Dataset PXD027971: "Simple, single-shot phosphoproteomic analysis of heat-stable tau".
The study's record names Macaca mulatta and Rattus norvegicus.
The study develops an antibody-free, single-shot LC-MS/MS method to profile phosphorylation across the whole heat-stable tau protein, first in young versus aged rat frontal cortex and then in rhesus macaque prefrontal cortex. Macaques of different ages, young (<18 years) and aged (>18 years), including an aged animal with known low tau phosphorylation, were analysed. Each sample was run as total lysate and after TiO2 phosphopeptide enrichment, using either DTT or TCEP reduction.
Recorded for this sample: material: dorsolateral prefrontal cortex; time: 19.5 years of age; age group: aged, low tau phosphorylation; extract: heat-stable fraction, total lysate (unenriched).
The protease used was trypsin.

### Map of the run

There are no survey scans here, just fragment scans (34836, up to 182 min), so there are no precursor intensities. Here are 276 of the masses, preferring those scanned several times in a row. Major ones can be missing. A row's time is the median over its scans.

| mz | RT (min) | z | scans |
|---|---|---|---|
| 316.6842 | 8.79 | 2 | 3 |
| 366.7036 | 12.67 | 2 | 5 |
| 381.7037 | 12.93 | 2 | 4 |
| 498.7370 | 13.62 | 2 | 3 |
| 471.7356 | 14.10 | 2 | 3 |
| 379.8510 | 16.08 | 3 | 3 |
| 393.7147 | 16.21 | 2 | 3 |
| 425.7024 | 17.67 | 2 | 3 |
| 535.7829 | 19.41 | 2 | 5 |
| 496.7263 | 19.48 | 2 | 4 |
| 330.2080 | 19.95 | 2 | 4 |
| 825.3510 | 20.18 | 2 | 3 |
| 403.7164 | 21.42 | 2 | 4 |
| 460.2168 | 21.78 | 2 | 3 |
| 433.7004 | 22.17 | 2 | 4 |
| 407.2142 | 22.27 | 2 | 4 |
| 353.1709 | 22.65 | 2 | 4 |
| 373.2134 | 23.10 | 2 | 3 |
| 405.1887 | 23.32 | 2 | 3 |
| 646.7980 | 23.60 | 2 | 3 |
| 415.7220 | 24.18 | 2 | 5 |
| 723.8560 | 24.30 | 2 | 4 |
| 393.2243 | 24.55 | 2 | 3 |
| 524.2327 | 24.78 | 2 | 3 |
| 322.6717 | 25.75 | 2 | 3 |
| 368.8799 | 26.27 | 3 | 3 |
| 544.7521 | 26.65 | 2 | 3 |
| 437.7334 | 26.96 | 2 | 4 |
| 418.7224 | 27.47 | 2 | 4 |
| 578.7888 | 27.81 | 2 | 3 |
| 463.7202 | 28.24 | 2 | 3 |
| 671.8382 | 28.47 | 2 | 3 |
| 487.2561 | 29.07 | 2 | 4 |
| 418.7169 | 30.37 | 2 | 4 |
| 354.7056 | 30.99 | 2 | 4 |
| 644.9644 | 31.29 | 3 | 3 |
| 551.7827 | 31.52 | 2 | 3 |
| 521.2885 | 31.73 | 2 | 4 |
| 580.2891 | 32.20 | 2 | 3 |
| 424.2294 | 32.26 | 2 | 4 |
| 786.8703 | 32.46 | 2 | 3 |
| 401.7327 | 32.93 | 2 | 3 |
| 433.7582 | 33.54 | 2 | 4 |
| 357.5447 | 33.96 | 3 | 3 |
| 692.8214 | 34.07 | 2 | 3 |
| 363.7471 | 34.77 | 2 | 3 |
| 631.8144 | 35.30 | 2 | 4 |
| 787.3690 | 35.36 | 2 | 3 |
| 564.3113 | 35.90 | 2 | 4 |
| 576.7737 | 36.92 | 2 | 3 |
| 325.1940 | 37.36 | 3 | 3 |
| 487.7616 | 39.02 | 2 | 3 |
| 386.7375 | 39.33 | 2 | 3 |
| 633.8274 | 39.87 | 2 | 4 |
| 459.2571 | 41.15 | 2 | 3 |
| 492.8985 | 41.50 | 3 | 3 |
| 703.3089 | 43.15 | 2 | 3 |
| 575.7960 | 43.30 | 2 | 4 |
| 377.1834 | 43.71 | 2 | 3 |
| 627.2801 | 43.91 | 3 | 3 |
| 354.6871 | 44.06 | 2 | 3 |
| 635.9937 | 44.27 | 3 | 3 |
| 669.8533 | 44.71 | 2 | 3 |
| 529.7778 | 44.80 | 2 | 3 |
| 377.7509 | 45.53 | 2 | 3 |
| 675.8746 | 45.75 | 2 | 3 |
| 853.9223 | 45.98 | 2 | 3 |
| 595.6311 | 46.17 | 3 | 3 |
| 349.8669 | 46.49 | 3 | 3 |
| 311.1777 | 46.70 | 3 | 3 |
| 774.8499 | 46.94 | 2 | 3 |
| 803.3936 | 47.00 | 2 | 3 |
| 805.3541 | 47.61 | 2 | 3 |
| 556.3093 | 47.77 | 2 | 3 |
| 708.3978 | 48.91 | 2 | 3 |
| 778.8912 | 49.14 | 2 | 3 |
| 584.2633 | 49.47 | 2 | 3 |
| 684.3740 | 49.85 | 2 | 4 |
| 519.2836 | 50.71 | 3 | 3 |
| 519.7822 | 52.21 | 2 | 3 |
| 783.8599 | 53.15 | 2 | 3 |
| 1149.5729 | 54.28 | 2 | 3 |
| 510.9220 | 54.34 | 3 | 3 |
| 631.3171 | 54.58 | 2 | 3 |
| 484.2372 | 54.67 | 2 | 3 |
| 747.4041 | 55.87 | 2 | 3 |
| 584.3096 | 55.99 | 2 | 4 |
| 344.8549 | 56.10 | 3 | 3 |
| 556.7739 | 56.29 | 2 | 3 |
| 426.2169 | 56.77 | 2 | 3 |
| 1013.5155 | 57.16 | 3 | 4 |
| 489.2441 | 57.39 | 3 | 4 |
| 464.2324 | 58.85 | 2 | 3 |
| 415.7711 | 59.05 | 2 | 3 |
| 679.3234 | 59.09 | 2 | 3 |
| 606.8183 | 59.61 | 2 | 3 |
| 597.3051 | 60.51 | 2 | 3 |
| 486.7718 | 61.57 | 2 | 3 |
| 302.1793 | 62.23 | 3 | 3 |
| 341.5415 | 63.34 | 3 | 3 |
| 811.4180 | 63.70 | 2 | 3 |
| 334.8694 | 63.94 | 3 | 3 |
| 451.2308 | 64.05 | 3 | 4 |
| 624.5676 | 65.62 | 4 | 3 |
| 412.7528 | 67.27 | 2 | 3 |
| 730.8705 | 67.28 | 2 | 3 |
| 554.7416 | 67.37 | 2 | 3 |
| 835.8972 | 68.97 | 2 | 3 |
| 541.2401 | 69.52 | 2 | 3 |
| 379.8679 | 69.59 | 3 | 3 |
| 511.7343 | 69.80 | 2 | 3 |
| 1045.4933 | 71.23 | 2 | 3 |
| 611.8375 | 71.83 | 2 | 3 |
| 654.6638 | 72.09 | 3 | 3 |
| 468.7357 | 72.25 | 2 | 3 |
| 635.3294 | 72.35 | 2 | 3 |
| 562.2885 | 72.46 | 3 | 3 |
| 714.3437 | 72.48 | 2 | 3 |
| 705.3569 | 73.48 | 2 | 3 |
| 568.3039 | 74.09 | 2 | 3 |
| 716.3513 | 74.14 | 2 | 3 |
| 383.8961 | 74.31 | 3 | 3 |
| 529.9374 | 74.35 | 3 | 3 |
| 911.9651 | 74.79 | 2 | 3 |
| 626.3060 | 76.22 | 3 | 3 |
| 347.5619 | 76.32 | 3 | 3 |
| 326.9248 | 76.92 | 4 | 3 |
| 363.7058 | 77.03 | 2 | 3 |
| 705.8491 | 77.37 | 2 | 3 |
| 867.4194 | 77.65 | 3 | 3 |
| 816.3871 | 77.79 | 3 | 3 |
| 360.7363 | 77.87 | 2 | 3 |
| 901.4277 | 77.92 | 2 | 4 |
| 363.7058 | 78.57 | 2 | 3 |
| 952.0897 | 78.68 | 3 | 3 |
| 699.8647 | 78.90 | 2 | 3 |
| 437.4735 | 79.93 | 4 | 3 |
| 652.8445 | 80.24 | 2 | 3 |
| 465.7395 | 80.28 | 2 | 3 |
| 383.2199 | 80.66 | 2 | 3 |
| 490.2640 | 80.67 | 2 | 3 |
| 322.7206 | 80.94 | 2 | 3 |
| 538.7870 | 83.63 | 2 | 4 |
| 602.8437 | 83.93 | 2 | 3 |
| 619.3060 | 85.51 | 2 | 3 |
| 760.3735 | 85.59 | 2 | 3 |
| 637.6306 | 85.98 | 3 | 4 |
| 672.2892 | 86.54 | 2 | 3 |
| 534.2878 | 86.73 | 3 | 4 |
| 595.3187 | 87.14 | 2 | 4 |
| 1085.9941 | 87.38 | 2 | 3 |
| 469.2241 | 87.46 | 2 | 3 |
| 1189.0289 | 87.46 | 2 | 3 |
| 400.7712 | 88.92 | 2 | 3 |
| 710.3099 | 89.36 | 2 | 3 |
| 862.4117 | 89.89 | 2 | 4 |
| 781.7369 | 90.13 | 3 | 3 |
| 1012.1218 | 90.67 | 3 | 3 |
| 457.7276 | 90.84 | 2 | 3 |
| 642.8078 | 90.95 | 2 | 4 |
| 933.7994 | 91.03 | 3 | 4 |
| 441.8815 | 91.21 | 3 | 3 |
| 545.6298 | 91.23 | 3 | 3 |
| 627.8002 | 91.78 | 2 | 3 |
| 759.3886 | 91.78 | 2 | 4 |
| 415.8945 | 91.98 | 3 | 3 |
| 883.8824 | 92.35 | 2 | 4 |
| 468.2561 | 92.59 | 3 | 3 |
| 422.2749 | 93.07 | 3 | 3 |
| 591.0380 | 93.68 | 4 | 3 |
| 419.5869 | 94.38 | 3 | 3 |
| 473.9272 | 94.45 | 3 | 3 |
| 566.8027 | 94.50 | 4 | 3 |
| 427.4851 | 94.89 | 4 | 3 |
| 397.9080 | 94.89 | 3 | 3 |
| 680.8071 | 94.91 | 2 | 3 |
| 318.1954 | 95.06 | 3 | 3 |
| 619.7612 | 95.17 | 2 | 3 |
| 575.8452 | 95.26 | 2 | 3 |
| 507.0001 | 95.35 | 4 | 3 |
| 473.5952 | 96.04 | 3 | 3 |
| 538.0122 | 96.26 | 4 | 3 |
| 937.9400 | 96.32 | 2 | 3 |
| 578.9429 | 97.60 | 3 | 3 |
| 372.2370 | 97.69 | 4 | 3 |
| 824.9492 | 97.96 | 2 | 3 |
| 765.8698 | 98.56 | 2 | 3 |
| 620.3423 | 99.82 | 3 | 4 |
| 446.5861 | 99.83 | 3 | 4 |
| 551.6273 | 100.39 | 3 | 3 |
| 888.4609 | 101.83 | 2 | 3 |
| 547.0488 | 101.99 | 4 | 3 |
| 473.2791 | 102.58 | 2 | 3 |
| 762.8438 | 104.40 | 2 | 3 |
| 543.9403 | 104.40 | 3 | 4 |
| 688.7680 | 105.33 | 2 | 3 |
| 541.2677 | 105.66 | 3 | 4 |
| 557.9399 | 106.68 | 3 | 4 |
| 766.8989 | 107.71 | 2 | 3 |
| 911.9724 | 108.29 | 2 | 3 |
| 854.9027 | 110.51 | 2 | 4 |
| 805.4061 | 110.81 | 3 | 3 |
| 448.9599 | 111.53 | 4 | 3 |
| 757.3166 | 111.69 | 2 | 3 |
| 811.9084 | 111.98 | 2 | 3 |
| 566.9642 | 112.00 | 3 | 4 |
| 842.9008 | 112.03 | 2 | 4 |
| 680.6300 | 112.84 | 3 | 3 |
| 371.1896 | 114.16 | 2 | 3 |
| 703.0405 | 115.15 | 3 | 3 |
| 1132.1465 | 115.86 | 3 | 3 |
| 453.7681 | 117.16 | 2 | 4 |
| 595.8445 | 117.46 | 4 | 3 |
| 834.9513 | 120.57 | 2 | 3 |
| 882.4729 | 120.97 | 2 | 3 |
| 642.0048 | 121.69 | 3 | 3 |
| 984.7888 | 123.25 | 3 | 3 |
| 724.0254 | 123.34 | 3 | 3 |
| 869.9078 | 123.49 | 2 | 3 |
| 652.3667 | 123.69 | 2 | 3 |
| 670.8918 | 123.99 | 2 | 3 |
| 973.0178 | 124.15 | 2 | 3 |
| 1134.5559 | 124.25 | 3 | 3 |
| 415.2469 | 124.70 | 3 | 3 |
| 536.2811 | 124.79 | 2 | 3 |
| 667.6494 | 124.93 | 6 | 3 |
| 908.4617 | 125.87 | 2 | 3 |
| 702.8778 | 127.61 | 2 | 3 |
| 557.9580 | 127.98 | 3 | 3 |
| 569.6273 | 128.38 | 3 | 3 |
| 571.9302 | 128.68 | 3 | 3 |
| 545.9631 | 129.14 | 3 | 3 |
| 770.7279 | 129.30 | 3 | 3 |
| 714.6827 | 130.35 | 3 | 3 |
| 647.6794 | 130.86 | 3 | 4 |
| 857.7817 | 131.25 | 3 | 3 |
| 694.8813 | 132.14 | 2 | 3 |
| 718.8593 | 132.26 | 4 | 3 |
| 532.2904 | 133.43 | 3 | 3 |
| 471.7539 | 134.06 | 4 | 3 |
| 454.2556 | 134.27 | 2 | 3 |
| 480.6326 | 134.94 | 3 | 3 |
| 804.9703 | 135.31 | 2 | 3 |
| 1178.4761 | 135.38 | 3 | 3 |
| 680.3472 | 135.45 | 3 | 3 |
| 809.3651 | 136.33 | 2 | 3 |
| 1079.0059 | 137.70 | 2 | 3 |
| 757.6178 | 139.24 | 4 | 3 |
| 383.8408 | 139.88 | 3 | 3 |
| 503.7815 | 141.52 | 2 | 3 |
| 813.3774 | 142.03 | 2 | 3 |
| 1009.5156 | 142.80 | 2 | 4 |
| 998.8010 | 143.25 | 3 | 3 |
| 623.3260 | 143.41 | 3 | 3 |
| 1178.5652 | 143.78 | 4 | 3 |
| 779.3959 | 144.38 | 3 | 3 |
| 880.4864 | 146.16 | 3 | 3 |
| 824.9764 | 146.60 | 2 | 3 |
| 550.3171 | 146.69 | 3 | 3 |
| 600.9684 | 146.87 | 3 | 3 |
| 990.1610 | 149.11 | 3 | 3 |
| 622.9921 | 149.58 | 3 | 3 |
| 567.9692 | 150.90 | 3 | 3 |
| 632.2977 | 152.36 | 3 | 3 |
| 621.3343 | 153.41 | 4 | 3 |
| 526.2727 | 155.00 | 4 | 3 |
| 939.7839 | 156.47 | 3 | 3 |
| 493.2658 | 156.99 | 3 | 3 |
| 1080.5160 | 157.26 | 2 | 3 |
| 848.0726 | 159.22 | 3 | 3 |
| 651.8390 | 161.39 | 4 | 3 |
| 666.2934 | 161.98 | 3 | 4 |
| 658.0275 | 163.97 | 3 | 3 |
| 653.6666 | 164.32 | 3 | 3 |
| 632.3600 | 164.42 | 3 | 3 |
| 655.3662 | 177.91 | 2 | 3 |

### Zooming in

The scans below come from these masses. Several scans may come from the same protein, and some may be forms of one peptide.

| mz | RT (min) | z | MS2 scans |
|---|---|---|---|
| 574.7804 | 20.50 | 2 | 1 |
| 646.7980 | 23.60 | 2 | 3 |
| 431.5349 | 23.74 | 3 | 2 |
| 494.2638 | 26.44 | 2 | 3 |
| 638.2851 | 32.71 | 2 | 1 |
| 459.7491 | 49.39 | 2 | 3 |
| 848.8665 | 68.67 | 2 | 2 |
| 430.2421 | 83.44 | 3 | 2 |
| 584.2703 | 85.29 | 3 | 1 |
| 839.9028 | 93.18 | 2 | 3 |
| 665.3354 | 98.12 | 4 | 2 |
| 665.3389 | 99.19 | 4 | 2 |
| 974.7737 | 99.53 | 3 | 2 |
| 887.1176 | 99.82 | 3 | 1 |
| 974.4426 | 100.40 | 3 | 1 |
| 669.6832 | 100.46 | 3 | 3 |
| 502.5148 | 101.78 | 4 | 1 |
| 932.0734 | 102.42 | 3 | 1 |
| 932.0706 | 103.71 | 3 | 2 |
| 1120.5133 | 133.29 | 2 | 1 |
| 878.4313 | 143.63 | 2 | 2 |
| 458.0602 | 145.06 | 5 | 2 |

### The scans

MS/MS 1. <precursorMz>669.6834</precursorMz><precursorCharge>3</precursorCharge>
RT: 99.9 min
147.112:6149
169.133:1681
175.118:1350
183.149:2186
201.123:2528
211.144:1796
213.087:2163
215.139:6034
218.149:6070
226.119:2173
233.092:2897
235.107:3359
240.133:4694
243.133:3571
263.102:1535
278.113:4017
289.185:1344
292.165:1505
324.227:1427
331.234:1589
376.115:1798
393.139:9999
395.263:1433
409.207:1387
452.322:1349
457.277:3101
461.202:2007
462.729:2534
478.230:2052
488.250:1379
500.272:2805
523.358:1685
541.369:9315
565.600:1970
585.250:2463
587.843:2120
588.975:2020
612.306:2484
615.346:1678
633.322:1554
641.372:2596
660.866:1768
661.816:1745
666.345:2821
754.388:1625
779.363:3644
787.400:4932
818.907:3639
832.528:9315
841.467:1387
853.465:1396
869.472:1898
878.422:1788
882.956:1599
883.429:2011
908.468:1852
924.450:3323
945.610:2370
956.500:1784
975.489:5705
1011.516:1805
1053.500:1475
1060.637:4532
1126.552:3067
Interpreted peaks: y1 +K 147.112, y2 +A 218.149, y3 +A 289.185, y5 +PA 457.277, y7 +SA 615.346, y9 +GD 787.400, y10 +H 924.450, y10 2+ 462.729, y11 +E 1053.500, y13 2+ +VL 633.322, y15 2+ +IE 754.388, y16 2+ +E 818.907, y17 2+ +K 882.956, y17 3+ 588.975, b2 +LE 243.133, b4 +KE 500.272, b7 +IEV 841.467, y2-NH3 201.123, a2 215.139, int. APA 240.133
Top candidate: LEKEIEVLEHGDSAPAAAK
Probability correct: 99%
Source protein: Paralemmin-1 (PALM, A0A1D5QN16)
Probably co-isolated: YNDIYKPLLAK (2+, m/z 669.38): b2 278.113, y3 331.234, b3 393.139, y5 541.369, y7 832.528, y8 945.610, y9 1060.637

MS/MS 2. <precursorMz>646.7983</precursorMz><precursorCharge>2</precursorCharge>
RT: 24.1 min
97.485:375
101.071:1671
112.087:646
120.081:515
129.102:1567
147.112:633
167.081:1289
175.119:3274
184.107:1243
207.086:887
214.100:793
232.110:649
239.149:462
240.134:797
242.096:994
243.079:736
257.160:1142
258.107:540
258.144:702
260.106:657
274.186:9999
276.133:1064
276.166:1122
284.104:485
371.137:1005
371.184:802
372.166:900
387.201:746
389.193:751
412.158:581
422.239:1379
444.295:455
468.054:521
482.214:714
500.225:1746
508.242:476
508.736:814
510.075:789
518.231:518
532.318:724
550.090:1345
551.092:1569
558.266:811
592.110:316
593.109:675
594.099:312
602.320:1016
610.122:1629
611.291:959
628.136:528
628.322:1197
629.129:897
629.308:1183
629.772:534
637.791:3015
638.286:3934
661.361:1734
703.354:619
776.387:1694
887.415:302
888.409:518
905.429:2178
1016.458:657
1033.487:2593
Interpreted peaks: y1 +R 175.119, y2 +T 276.166, y4 +QK 532.318, y5 +E 661.361, y6 +D 776.387, y7 +E 905.429, y8 +Q 1033.487, b2 +QM 260.106, y7-H2O 887.415, y7-NH3 888.409, y8-NH3 1016.458, y8-H2O 2+ 508.242, y8-NH3 2+ 508.736, b2-H2O 242.096, b2-NH3 243.079, b3-NH3 371.137, a1 101.071, a2 232.110, prec-H2O 2+ 637.791, prec-NH3 2+ 638.286, imm. R-NH3 112.087
Top candidate: QMQEDEQKTR
Probability correct: 99%
Source protein: Paralemmin-1 (PALM, A0A1D5QN16)

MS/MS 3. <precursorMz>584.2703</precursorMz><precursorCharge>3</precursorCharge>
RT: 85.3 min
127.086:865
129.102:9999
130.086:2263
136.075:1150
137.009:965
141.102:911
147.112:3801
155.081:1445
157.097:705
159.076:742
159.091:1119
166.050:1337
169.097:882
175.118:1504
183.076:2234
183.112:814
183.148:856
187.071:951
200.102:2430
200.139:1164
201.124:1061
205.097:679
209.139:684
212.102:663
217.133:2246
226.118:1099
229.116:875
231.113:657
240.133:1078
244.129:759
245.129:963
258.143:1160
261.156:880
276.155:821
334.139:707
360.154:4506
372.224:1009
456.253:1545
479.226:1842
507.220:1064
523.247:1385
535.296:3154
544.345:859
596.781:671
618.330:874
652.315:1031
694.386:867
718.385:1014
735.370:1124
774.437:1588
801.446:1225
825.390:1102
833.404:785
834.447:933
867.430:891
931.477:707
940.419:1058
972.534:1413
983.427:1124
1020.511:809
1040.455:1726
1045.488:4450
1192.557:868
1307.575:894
Interpreted peaks: y1 +K 147.112, y6 718.385, y7 +D 833.404, y9 +PD 1045.488, y9 2+ 523.247, y10 +F 1192.557, y10 2+ 596.781, y11 +D 1307.575, b2 +AQ 200.102, y1-H2O 129.102, y1-NH3 130.086, b2-NH3 183.076, int. PFD 360.154, int. PFDF 507.220
Top candidate: AQPFDFPDDNQNSKK
Probability correct: 99%
Source protein: Gap junction protein (GJA1, F7C314)

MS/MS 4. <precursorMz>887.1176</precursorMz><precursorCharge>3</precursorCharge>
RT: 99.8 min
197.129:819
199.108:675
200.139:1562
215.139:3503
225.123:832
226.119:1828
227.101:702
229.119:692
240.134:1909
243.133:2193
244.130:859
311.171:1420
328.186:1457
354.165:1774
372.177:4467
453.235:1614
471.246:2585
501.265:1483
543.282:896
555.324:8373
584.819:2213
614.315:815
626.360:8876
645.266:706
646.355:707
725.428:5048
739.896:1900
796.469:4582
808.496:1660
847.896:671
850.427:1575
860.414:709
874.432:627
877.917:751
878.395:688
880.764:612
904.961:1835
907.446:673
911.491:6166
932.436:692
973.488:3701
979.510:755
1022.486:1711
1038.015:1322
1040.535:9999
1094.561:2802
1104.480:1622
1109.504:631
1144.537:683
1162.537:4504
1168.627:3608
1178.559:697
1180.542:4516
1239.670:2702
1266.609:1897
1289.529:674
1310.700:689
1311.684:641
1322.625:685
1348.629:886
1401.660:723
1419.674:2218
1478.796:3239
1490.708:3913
Interpreted peaks: y5 555.324, y6 +A 626.360, y7 +V 725.428, y8 +A 796.469, y9 +N(deam) 911.491, y10 +E 1040.535, y11 +K 1168.627, y11 2+ 584.819, y12 +A 1239.670, y13 +A 1310.700, y15 +PA 1478.796, y15 2+ 739.896, y19 2+ 904.961, y20 2+ +H 973.488, y21 2+ +E 1038.015, y22 2+ +L 1094.561, b2 +EI 243.133, b3 +E 372.177, b4 +V 471.246, b7 +LEH 850.427, b8 +G 907.446, b9 +D 1022.486, b10 +S 1109.504, b11 +A 1180.542, b13 +PA 1348.629, b14 +A 1419.674, b15 +A 1490.708, b17 2+ +KE 874.432, b23 2+ 1144.537, b2-H2O 225.123, b3-H2O 354.165, b4-H2O 453.235, b11-H2O 1162.537, b14-H2O 1401.660, a2 215.139, prec-H2O 3+ 880.764, int. PV 197.129, int. AK 200.139, int. EV 229.119, int. APA 240.134, int. APAA 311.171
Top candidate: EIEVLEHGDSAPAAAKEN(deam)AVAPSPVR at M+1
Probability correct: 90%
Source protein: Paralemmin-1 (PALM, A0A1D5QN16)

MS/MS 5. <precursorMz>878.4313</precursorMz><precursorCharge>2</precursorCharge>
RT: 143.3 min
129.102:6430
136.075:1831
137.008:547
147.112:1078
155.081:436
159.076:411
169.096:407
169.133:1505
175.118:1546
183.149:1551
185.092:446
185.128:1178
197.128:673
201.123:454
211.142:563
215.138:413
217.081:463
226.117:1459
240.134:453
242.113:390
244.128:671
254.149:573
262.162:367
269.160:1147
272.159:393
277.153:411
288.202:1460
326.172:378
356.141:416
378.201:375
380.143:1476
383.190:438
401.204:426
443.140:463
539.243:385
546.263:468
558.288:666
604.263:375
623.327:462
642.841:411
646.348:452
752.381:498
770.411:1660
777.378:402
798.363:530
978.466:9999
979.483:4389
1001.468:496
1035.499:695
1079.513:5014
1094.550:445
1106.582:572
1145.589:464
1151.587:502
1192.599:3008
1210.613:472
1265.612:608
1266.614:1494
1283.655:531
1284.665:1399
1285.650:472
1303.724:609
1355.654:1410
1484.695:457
Interpreted peaks: y1 +R 175.118, y5 623.327, y8 +PEE 978.466, y9 +T 1079.513, y10 +L 1192.599, y11 +Y 1355.654, y12 +E 1484.695, b2 +LA 185.128, b3 +S 272.159, b4 +E 401.204, b3-H2O 254.149, b4-H2O 383.190, int. PEE 356.141, int. YLT 378.201, int. SEY 380.143, imm. Y 136.075
Top candidate: LASEYLTPEEMVAFR
Probability correct: 99%
Source protein: Spliceosome associated factor 1, recruiter of U4/U6.U5 tri-snRNP (SART1, H9G1L4)

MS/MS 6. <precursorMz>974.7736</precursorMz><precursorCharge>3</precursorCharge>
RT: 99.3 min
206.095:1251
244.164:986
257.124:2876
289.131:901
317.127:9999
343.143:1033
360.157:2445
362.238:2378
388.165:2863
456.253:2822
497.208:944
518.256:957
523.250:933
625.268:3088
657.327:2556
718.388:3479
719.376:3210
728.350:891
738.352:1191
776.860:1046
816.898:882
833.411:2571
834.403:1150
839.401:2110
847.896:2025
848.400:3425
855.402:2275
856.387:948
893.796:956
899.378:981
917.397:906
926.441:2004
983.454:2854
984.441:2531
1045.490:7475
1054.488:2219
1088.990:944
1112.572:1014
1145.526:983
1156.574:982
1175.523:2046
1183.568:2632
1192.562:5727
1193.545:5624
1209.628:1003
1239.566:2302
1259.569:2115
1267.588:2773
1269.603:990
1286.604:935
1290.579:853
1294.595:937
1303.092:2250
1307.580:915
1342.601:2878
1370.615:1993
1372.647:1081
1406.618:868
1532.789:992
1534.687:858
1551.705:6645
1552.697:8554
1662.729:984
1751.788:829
Interpreted peaks: y3 +SKK 362.238, y6 +NQN 718.388, y7 +D 833.411, y9 +PD 1045.490, y9 2+ 523.250, y10 +F 1192.562, y11 +D 1307.580, y13 +PF 1551.705, y23 2+ 1267.588, y24 2+ +A 1303.092, b3 +MGQ 317.127, b4 +A 388.165, b14 1370.615, y10-NH3 1175.523, y11-NH3 1290.579, y13-NH3 1534.687, y14-NH3 1662.729, y24-NH3 2+ 1294.595, b8-H2O 728.350, b17-H2O 2+ 856.387, a3 289.131, int. GQA 257.124, int. PFD 360.157, y13 isotope 1552.697
Top candidate: MGQAGSTISNSHAQPFDFPDDNQNSKK at M+1
Probability correct: 55%
Also possible: MGQAGSTISNSHAQ(deam)PFDFPDDNQNSKK, 5%
Source protein: Gap junction protein (GJA1, F7C314), if the peptide is right

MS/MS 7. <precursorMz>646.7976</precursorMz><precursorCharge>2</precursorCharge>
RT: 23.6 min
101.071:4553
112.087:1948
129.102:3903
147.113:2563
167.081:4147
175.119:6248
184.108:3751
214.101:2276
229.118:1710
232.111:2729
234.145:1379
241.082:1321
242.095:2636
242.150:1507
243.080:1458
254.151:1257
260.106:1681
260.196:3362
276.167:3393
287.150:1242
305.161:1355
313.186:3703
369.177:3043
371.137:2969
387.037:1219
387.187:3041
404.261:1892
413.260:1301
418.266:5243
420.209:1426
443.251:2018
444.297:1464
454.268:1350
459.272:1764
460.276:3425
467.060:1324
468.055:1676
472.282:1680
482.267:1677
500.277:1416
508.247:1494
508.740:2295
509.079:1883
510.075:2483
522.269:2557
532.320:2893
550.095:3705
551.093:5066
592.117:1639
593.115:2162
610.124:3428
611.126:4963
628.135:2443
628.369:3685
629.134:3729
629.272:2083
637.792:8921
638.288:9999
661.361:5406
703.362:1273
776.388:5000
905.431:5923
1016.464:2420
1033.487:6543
The same precursor as scan 2. Shared peaks include scan 2's b2, y1, y2, y4, y5, y6, y7 and y8.
Interpreted peaks: y1 +R 175.119, y2 +T 276.167, y3 +K 404.261, y4 +Q 532.320, y5 +E 661.361, y6 +D 776.388, y7 +E 905.431, y8 +Q 1033.487, b2 +QM 260.106, y8-NH3 1016.464, y8-H2O 2+ 508.247, y8-NH3 2+ 508.740, b2-H2O 242.095, b2-NH3 243.080, b3-NH3 371.137, a1 101.071, a2 232.111, prec-H2O 2+ 637.792, prec-NH3 2+ 638.288, imm. R-NH3 112.087
Top candidate: QMQEDEQKTR
Probability correct: 99%
Source protein: Paralemmin-1 (PALM, A0A1D5QN16)

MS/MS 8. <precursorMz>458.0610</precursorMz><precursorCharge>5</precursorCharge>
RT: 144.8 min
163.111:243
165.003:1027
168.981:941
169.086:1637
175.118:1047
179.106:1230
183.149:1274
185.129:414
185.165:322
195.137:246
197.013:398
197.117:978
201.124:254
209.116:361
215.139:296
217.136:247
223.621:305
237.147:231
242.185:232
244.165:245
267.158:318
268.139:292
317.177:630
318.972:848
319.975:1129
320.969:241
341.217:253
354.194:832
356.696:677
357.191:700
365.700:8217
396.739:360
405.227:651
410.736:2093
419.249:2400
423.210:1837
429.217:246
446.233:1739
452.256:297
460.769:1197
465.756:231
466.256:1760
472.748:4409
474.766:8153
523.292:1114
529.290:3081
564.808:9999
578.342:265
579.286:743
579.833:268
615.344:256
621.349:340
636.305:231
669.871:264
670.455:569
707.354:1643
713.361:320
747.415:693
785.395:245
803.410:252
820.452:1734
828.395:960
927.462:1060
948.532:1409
Interpreted peaks: y1 +R 175.118, y4 +PSS 446.233, y4 2+ 223.621, y6 2+ +QR 365.700, y7 2+ +D 423.210, y8 2+ +V 472.748, y9 2+ +I 529.290, y10 2+ +A 564.808, y11 2+ +L 621.349, y12 2+ +P 669.871, b2 +KL 242.185, b6 578.342, b7 2+ +E 354.194, b8 2+ +L 410.736, b9 +Q 948.532, b9 2+ 474.766, b10 2+ +P 523.292, b11 2+ +L 579.833, b12 2+ +A 615.344, y6-NH3 713.361, y6-H2O 2+ 356.696, y6-NH3 2+ 357.191, y7-NH3 828.395, y8-NH3 927.462, b9-H2O 2+ 465.756, b9-NH3 2+ 466.256, int. LA 185.129
Top candidate: KLAAGHELQPLAIVDQRPSSR
Probability correct: 99%
Source protein: Gap junction protein (GJA1, F7C314)

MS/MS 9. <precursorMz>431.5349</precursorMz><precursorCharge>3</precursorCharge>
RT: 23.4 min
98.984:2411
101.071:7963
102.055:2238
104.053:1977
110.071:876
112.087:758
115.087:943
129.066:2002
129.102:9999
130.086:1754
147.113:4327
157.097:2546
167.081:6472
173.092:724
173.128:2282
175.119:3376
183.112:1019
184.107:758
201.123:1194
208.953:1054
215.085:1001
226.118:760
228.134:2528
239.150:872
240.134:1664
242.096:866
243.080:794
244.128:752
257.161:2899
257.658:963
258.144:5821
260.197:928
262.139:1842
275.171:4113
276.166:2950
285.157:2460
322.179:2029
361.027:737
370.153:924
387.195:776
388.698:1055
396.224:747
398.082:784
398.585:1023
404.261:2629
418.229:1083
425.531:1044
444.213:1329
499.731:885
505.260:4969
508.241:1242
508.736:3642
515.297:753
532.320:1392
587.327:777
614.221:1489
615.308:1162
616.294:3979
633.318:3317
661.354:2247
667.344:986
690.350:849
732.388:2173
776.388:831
The same neutral mass as scan 2, in a different charge state. The peaks in common include that scan's y1, y2, y4 and y6.
Interpreted peaks: y1 +R 175.119, y2 +T 276.166, y3 +K 404.261, y4 +Q 532.320, y6 +DE 776.388, y6 2+ 388.698, y4-NH3 515.297, y4-H2O 2+ 257.658, y5-H2O 2+ 322.179, y7-H2O 2+ 444.213, y8-H2O 2+ 508.241, y8-NH3 2+ 508.736, b2-H2O 242.096, b2-NH3 243.080, b3-H2O 370.153, b5-H2O 614.221, a1 101.071, prec-H2O 3+ 425.531, imm. E 102.055, imm. M 104.053, imm. R-NH3 112.087
Top candidate: QMQEDEQKTR
Probability correct: 99%
Source protein: Paralemmin-1 (PALM, A0A1D5QN16)

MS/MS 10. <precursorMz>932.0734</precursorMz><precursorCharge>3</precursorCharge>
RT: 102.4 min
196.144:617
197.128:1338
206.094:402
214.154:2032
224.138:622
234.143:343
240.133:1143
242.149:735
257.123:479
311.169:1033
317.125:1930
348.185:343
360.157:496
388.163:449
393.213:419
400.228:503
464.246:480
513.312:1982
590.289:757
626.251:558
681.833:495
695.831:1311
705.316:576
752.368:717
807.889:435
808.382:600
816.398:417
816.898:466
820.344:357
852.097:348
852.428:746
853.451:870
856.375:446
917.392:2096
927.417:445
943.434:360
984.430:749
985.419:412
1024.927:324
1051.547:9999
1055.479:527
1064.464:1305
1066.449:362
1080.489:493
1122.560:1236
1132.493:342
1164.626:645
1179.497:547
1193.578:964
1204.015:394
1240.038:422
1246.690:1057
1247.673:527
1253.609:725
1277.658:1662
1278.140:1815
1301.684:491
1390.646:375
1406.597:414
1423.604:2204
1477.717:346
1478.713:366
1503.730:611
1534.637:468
Interpreted peaks: y2 +SK 234.143, y3 +N 348.185, y5 +NQ 590.289, y6 +D 705.316, y7 +D 820.344, y8 +P 917.392, y9 +F 1064.464, y10 +D 1179.497, y12 +PF 1423.604, y18 2+ 1024.927, y22 2+ 1204.015, b3 +MGQ 317.125, b4 +A 388.163, y12-NH3 1406.597, y13-NH3 1534.637, int. GQA 257.123
Top candidate: MGQAGSTISN(deam)SHAQPFDFPDDNQNSK
Probability correct: 65%
Also possible: MGQAGSTISNSHAQ(deam)PFDFPDDNQNSK, 15%
Source protein: Gap junction protein (GJA1, F7C314)

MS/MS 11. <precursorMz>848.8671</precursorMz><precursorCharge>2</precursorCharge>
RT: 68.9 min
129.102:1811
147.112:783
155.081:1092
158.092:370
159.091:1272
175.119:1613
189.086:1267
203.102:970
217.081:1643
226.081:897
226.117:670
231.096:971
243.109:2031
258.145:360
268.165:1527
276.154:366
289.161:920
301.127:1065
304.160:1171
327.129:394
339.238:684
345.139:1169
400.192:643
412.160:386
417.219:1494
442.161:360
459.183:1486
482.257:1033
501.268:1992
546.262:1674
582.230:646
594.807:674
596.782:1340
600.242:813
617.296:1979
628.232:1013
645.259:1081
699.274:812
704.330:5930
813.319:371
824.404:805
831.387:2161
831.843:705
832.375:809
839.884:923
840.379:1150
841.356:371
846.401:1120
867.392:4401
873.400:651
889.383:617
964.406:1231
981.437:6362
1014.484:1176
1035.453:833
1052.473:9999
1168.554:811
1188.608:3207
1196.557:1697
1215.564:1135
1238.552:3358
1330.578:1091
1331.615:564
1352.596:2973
Interpreted peaks: y1 +R 175.119, y2 +N 289.161, y3 +Q 417.219, y4 +E 546.262, y5 +A 617.296, y6 +S 704.330, y7 +Y 867.392, y8 +N 981.437, y9 +A 1052.473, y10 +W 1238.552, y11 +N 1352.596, b2 +SE 217.081, b3 +Q 345.139, b4 +N 459.183, b5 +W 645.259, y1-NH3 158.092, y3-NH3 400.192, y8-NH3 964.406, y9-NH3 1035.453, b3-H2O 327.129, b5-NH3 628.232, b6-NH3 699.274, b7-NH3 813.319, a2 189.086, int. QN 243.109, int. NW 301.127, imm. W 159.091
Top candidate: SEQNWANYSAEQNR
Probability correct: 99%
Source protein: Gap junction protein (GJA1, F7C314)

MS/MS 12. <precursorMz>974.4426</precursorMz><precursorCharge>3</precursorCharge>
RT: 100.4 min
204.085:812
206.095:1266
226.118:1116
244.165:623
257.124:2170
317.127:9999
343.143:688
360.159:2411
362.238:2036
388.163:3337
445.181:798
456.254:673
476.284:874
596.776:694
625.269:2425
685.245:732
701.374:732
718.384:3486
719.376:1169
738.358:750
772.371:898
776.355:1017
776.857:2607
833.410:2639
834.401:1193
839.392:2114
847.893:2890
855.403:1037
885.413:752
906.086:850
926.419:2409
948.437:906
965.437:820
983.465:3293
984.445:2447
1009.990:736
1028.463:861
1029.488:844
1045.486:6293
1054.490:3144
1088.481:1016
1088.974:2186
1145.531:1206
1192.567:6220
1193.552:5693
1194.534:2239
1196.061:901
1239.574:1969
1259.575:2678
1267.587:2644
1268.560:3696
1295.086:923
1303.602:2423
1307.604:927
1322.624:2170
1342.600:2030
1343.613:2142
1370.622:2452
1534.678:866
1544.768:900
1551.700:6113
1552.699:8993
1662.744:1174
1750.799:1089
Compared with scan 3, the neutral mass is about 1170.52 Da heavier. The peaks in common include that scan's y6, y7, y9, y10 and y10 2+. Moved by the same mass: that scan's b2 to 1370.622 (b14 here).
Interpreted peaks: y3 +SKK 362.238, y4 +N 476.284, y6 +NQ 718.384, y7 +D 833.410, y8 +D 948.437, y9 +P 1045.486, y10 +F 1192.567, y10 2+ 596.776, y11 +D 1307.604, y13 +PF 1551.700, y13 2+ 776.355, y15 +AQ 1750.799, y19 2+ 1088.481, y23 2+ 1267.587, b3 +MGQ 317.127, b4 +A 388.163, b5 +G 445.181, b14 1370.622, y9-NH3 1028.463, y13-NH3 1534.678, y14-NH3 1662.744, int. QP 226.118, int. GQA 257.124, y19 2+ isotope 1088.974, y13 isotope 1552.699
Top candidate: MGQAGSTISNSHAQPFDFPDDNQNSKK
Probability correct: 99%
Source protein: Gap junction protein (GJA1, F7C314)

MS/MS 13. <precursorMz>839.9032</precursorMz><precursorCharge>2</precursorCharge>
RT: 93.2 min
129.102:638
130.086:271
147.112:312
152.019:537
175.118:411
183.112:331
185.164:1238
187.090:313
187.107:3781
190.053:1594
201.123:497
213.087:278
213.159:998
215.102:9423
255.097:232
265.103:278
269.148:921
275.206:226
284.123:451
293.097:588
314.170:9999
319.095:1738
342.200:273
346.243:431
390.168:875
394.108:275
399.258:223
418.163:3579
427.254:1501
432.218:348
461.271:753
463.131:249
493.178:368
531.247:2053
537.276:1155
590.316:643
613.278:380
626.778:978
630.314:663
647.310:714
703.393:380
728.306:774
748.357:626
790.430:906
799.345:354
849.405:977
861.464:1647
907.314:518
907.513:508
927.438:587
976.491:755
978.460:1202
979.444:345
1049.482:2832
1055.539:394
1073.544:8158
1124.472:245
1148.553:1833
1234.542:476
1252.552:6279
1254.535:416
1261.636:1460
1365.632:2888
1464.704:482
Interpreted peaks: y1 +R 175.118, y3 +QE 432.218, y5 +SQ 647.310, y6 +T 748.357, y7 +T 849.405, y9 +AE 1049.482, y10 +V 1148.553, y11 +L 1261.636, b1 +(ac)-M(ox) 190.053, b2 +E 319.095, b3 +V 418.163, b4 +L 531.247, b5 +V 630.314, b2-CH4SO 255.097, a3 390.168, int. EVL 342.200
Top candidate: (ac)-M(ox)EVLVAETTSQQER
Probability correct: 99%
Source protein: Paralemmin-1 (PALM, A0A1D5QN16)

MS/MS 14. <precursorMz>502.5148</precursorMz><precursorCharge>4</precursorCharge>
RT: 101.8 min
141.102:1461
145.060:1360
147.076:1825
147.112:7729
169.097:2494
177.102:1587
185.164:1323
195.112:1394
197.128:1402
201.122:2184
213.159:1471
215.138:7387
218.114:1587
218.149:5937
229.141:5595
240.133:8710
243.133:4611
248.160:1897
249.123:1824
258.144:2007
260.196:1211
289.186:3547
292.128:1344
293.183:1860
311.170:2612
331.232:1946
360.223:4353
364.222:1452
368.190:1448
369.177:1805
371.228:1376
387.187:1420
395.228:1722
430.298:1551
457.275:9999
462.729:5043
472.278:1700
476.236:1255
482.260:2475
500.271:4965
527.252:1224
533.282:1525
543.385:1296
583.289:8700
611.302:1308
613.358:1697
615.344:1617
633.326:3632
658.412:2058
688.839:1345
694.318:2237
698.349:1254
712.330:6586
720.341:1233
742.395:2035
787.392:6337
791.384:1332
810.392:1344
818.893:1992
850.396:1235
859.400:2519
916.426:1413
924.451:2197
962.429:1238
The same neutral mass as scan 1, in a different charge state, but 2 min later. Shared peaks include that scan's y2, y3, y5, y7, y9, y10, y10 2+ and y13 2+.
Interpreted peaks: y1 +K 147.112, y2 +A 218.149, y3 +A 289.186, y4 +A 360.223, y5 +P 457.275, y5 2+ 229.141, y7 +SA 615.344, y9 +GD 787.392, y10 +H 924.451, y10 2+ 462.729, y11 2+ +E 527.252, y13 2+ +VL 633.326, b2 +LE 243.133, b3 +K 371.228, b4 +E 500.271, b5 +I 613.358, b6 +E 742.395, y2-NH3 201.122, y14-H2O 2+ 688.839, y16-NH3 2+ 810.392, b4-H2O 482.260, a2 215.138, a4 472.278, int. AP-CO 141.102, int. AP 169.097, int. VL-CO 185.164, int. VL 213.159, int. APA 240.133, int. EK 258.144, int. APAA 311.170, int. EKE-H2O 369.177, int. EKE 387.187
Top candidate: LEKEIEVLEHGDSAPAAAK
Probability correct: 99%
Source protein: Paralemmin-1 (PALM, A0A1D5QN16)

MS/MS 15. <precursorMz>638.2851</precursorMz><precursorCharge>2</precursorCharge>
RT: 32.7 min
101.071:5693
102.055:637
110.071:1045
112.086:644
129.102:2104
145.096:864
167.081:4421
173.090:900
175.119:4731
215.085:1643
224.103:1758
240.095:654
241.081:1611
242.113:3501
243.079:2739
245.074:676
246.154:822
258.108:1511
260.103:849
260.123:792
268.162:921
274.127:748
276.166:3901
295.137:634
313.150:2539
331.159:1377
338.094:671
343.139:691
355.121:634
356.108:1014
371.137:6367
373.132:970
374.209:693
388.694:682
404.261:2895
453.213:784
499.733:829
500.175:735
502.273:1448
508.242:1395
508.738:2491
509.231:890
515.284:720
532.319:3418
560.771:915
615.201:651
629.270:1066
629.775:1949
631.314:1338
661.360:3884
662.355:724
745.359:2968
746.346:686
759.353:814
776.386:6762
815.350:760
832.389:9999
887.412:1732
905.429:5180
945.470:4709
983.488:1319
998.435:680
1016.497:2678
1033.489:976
Against scan 7, this peptide measures about 17.02 Da lighter. Recurring here: scan 7's y1, y2, y3, y4, y5, y6, y7 and y8. Shifted by that mass: scan 7's b2 to 243.079.
Interpreted peaks: y1 +R 175.119, y2 +T 276.166, y3 +K 404.261, y4 +Q 532.319, y5 +E 661.360, y6 +D 776.386, y6 2+ 388.694, y7 +E 905.429, y7 2+ 453.213, y8 +Q 1033.489, b2 +(pyro)-QM 243.079, b3 +Q 371.137, b4 +E 500.175, b5 +D 615.201, y6-NH3 759.353, y7-H2O 887.412, y8-H2O 2+ 508.242, y8-NH3 2+ 508.738, a2 215.085, a3 343.139, prec-NH3 2+ 629.775, int. QE-H2O 240.095, int. ED 245.074, int. QE 258.108, int. QED-H2O 355.121, int. QED 373.132, imm. Q 101.071, imm. E 102.055, imm. R-NH3 112.086
Top candidate: (pyro)-QMQEDEQKTR
Probability correct: 99%
Source protein: Paralemmin-1 (PALM, A0A1D5QN16)
Probably co-isolated: ASTALSNEQQAR (2+, m/z 638.32): y2 246.154, b3 260.123, b4 331.159, y4 502.273, y5 631.314, y6 745.359, y7 832.389, y8 945.470

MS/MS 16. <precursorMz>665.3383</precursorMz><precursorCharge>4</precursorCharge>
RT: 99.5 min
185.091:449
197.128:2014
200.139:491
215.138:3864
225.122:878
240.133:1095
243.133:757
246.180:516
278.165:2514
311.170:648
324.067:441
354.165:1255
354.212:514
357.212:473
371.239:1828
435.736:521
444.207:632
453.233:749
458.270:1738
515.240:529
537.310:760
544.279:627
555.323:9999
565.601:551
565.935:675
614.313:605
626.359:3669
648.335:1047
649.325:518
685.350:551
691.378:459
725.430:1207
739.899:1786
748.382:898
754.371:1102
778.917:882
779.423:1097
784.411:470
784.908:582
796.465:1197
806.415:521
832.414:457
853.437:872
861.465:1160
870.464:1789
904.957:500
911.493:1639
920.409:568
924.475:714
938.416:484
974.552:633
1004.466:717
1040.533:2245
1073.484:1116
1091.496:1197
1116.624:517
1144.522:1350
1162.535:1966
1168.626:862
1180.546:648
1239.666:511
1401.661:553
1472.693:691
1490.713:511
Interpreted peaks: y3 +PVR 371.239, y4 +S 458.270, y5 +P 555.323, y5 2+ 278.165, y6 +A 626.359, y7 +V 725.430, y8 +A 796.465, y9 +N(deam) 911.493, y10 +E 1040.533, y11 +K 1168.626, y12 +A 1239.666, y14 2+ +AA 691.378, y15 2+ +P 739.899, y19 2+ 904.957, y20 3+ +H 649.325, b2 +EI 243.133, b11 1180.546, b15 1490.713, y3-NH3 354.212, y5-H2O 537.310, b2-H2O 225.122, b3-H2O 354.165, b4-H2O 453.233, b7-H2O 832.414, b9-H2O 1004.466, b10-H2O 1091.496, b11-H2O 1162.535, b14-H2O 1401.661, b15-H2O 1472.693, a2 215.138, int. PS 185.091, int. PV 197.128, int. AK 200.139, int. APA 240.133, int. APAA 311.170, int. AKEN(deam) 444.207
Top candidate: EIEVLEHGDSAPAAAKEN(deam)AVAPSPVR
Probability correct: 99%
Source protein: Paralemmin-1 (PALM, A0A1D5QN16)

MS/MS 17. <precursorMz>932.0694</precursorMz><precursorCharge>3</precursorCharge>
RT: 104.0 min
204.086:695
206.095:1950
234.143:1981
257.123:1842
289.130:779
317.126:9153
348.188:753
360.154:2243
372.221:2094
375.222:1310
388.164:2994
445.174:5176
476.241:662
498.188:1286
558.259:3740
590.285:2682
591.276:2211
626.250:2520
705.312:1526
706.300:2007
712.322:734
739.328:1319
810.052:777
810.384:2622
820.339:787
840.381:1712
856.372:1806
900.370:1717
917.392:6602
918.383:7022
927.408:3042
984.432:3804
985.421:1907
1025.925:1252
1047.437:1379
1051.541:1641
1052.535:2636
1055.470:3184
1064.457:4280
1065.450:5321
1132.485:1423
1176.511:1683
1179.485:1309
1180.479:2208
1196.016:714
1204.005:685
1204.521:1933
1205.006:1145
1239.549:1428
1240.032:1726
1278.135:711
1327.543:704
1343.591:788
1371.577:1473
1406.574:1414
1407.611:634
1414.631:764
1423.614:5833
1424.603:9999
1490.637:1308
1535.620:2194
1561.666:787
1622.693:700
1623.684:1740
Compared with scan 12, this peptide measures about 127.12 Da lighter. Recurring here: scan 12's b3 and b4. Moved by the same mass: that scan's y6 to 591.276 (y5 here), y7 to 706.300 (y6 here), y9 to 918.383 (y8 here), y10 to 1065.450 (y9 here), y11 to 1180.479 (y10 here).
Interpreted peaks: y2 +SK 234.143, y3 +N 348.188, y4 +Q 476.241, y5 +N(deam) 591.276, y6 +D 706.300, y8 +PD 918.383, y9 +F 1065.450, y10 +D 1180.479, y11 +F 1327.543, y12 +P 1424.603, y14 +AQ 1623.684, y22 2+ 1204.005, y23 2+ +A 1239.549, b3 +MGQ 317.126, b4 +A 388.164, y8-H2O 900.370, y9-H2O 1047.437, y12-H2O 1406.574, y13-NH3 1535.620, b17-H2O 2+ 856.372, a3 289.130, int. GQA 257.123, int. PFD 360.154
Top candidate: MGQAGSTISNSHAQPFDFPDDN(deam)QNSK
Probability correct: 65%
Also possible: MGQAGSTISN(deam)SHAQPFDFPDDNQNSK, 10%; MGQAGSTISNSHAQ(deam)PFDFPDDNQNSK, 10%; MGQAGSTISNSHAQPFDFPDDNQ(deam)NSK, 5%
Source protein: Gap junction protein (GJA1, F7C314)

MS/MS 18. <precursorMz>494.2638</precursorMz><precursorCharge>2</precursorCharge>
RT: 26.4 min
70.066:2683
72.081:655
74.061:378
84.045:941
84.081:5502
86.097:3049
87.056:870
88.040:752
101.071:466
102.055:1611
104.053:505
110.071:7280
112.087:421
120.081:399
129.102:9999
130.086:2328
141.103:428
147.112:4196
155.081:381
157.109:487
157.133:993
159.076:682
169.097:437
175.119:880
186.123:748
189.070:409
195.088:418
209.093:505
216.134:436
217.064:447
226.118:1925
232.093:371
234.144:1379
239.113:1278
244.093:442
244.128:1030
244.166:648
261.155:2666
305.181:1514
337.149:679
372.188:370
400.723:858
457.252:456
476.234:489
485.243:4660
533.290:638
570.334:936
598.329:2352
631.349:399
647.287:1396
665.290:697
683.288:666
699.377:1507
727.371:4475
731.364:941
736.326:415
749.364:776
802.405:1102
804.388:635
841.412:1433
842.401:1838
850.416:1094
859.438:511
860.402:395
Interpreted peaks: y1 +K 147.112, y2 +N 261.155, b4 485.243, b5 +I 598.329, b6 +E 727.371, b7 +N 841.412, y1-H2O 129.102, y1-NH3 130.086, y2-NH3 244.128, y3-H2O 372.188, a4 457.252, a5 570.334, a6 699.377, imm. E-H2O 84.045, imm. K-NH3 84.081, imm. L/I 86.097, imm. N 87.056, imm. Q 101.071, imm. E 102.055, imm. R-NH3 112.087
Top candidate: RQAEIENK
Probability correct: 98%
Source protein: Paralemmin-1 (PALM, A0A1D5QN16)

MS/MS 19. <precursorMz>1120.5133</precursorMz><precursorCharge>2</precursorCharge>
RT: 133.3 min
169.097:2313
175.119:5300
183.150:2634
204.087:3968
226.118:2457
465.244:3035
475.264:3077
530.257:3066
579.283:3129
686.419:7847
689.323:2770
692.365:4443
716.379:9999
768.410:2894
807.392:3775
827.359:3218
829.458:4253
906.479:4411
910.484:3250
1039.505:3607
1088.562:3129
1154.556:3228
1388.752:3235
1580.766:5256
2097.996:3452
Interpreted peaks: none made
Top candidate: no peptide assigned

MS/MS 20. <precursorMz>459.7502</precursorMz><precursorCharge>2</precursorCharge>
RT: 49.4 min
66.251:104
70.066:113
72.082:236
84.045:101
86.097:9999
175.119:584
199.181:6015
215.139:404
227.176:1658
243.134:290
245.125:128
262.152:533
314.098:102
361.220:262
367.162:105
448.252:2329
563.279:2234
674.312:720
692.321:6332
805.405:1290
Interpreted peaks: y1 +R 175.119, y2 +S 262.152, y3 +V 361.220, y4 +S 448.252, y5 +D 563.279, y6 +E 692.321, y7 +L 805.405, b2 +LL 227.176, y2-NH3 245.125, y6-H2O 674.312, a2 199.181, int. LE-CO 215.139, int. LE 243.134, imm. V 72.082, imm. E-H2O 84.045, imm. L/I 86.097
Top candidate: LLEDSVSR
Probability correct: 99%
Source protein: Paralemmin-1 (PALM, A0A1D5QN16)

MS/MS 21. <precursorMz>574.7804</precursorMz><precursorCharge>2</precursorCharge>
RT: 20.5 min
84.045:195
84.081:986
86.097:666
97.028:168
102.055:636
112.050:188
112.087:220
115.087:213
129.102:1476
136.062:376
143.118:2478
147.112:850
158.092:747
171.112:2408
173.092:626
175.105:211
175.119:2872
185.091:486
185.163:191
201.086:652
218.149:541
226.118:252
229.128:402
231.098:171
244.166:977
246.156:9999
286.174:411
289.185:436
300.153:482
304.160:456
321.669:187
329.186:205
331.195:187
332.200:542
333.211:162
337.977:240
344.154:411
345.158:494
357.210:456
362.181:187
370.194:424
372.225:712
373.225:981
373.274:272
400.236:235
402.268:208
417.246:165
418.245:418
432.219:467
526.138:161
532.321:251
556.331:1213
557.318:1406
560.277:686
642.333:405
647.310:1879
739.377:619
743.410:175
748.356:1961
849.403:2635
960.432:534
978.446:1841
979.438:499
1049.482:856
Against scan 13, this peptide measures about 530.25 Da lighter. Shared peaks include scan 13's y1, y3, y5, y6, y7 and y9.
Interpreted peaks: y1 +R 175.119, y2 +E 304.160, y3 +Q 432.219, y4 +Q 560.277, y5 +S 647.310, y6 +T 748.356, y7 +T 849.403, y8 +E 978.446, y9 +A 1049.482, b2 +VA 171.112, b3 +E 300.153, y1-NH3 158.092, y8-H2O 960.432, a2 143.118, int. SQQ 344.154, imm. E-H2O 84.045, imm. E 102.055, imm. R-NH3 112.087
Top candidate: VAETTSQQER
Probability correct: 99%
Source protein: Paralemmin-1 (PALM, A0A1D5QN16)

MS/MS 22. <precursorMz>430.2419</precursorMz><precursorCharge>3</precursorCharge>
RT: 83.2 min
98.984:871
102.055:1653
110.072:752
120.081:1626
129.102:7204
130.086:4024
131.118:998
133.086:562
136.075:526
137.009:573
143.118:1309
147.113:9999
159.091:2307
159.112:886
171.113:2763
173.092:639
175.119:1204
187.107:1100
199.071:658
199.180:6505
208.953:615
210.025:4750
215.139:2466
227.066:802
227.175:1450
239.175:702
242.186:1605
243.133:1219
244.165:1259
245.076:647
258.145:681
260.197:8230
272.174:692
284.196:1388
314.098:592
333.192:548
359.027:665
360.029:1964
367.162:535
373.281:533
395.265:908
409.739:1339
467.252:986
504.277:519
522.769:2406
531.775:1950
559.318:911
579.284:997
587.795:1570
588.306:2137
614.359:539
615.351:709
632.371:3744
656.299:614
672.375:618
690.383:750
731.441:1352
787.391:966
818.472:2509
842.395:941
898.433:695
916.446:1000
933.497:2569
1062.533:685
Against scan 20, the neutral mass is about 370.22 Da heavier. The peaks in common include scan 20's b2. Shifted by that mass: that scan's y2 to 632.371 (y5 here), y3 to 731.441 (y6 here), y4 to 818.472 (y7 here), y5 to 933.497 (y8 here), y6 to 1062.533 (y9 here).
Interpreted peaks: y1 +K 147.113, y5 632.371, y6 +V 731.441, y7 +S 818.472, y7 2+ 409.739, y8 +D 933.497, y8 2+ 467.252, y9 +E 1062.533, y9 2+ 531.775, b2 +LL 227.175, y1-H2O 129.102, y1-NH3 130.086, y2-H2O 258.145, y5-H2O 614.359, y9-H2O 2+ 522.769, a2 199.180, int. SV-CO 159.112, int. SV 187.107, int. LE-CO 215.139, int. ED-H2O 227.066, int. LE 243.133, int. ED 245.076, imm. E 102.055
Top candidate: LLEDSVSRLEK
Probability correct: 99%
Source protein: Paralemmin-1 (PALM, A0A1D5QN16)

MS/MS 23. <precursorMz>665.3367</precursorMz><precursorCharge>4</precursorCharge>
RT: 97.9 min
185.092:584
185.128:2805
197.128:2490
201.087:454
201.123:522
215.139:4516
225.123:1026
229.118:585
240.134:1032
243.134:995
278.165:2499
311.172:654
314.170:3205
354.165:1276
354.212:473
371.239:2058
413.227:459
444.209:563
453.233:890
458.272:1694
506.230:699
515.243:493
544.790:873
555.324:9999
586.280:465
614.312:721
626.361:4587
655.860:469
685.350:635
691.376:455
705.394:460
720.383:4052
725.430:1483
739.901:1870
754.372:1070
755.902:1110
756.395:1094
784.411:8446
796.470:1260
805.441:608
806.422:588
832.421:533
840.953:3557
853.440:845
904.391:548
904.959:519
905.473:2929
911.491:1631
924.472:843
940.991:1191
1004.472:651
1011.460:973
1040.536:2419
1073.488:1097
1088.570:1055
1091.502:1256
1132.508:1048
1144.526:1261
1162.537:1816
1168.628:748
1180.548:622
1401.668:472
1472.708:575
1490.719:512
Same precursor as scan 16, but 2 min earlier. Recurring here: scan 16's y7, y8, y9, y10, y11, y14 2+, y15 2+ and y19 2+.
Interpreted peaks: y3 +PVR 371.239, y4 +S 458.272, y5 +P 555.324, y5 2+ 278.165, y6 +A 626.361, y7 +V 725.430, y8 +A 796.470, y9 +N(deam) 911.491, y10 +E 1040.536, y11 +K 1168.628, y13 2+ +AA 655.860, y14 2+ +A 691.376, y15 2+ +P 739.901, y19 2+ 904.959, b2 +EI 243.134, b11 1180.548, b15 1490.719, y3-NH3 354.212, b2-H2O 225.123, b3-H2O 354.165, b4-H2O 453.233, b7-H2O 832.421, b9-H2O 1004.472, b10-H2O 1091.502, b11-H2O 1162.537, b14-H2O 1401.668, b15-H2O 1472.708, a2 215.139, int. PS 185.092, int. PV 197.128, int. EV-CO 201.123, int. EV 229.118, int. APA 240.134, int. APAA 311.172, int. AKEN(deam) 444.209
Top candidate: EIEVLEHGDSAPAAAKEN(deam)AVAPSPVR
Probability correct: 99%
Source protein: Paralemmin-1 (PALM, A0A1D5QN16)

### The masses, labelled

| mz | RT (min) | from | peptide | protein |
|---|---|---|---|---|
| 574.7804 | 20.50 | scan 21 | VAETTSQQER | PALM |
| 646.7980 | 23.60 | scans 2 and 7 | QMQEDEQKTR | PALM |
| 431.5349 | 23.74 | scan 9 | QMQEDEQKTR | PALM |
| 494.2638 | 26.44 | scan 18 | RQAEIENK | PALM |
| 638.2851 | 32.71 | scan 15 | (pyro)-QMQEDEQKTR | PALM |
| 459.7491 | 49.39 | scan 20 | LLEDSVSR | PALM |
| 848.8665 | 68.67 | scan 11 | SEQNWANYSAEQNR | GJA1 |
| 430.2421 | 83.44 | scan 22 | LLEDSVSRLEK | PALM |
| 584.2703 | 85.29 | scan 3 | AQPFDFPDDNQNSKK | GJA1 |
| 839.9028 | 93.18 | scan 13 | (ac)-M(ox)EVLVAETTSQQER | PALM |
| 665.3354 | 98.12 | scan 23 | EIEVLEHGDSAPAAAKEN(deam)AVAPSPVR | PALM |
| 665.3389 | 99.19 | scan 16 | EIEVLEHGDSAPAAAKEN(deam)AVAPSPVR | PALM |
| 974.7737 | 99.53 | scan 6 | MGQAGSTISNSHAQPFDFPDDNQNSKK at M+1 (uncertain) | GJA1, if the peptide is right |
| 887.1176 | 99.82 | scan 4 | EIEVLEHGDSAPAAAKEN(deam)AVAPSPVR at M+1 | PALM |
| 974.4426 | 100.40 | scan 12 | MGQAGSTISNSHAQPFDFPDDNQNSKK | GJA1 |
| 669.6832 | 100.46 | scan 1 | LEKEIEVLEHGDSAPAAAK | PALM |
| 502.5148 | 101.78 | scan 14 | LEKEIEVLEHGDSAPAAAK | PALM |
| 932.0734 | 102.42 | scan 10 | MGQAGSTISN(deam)SHAQPFDFPDDNQNSK (site uncertain) | GJA1 |
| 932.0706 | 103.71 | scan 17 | MGQAGSTISNSHAQPFDFPDDN(deam)QNSK (site uncertain) | GJA1 |
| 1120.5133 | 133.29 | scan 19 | unknown | - |
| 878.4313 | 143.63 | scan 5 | LASEYLTPEEMVAFR | SART1 |
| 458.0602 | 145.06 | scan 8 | KLAAGHELQPLAIVDQRPSSR | GJA1 |

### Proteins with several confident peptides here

- Scans 1, 2, 4, 7, 9, 13, 14, 15, 16, 18, 20, 21, 22 and 23: 8 peptides of Paralemmin-1 (PALM, A0A1D5QN16). These scans cover residues 1-14, 24-31 and 73-119 of its 387 residues.
- Scans 3, 8, 10, 11, 12 and 17: 5 peptides of Gap junction protein (GJA1, F7C314). These scans cover residues 306-366 of its 382 residues. Scan 6 may belong here too.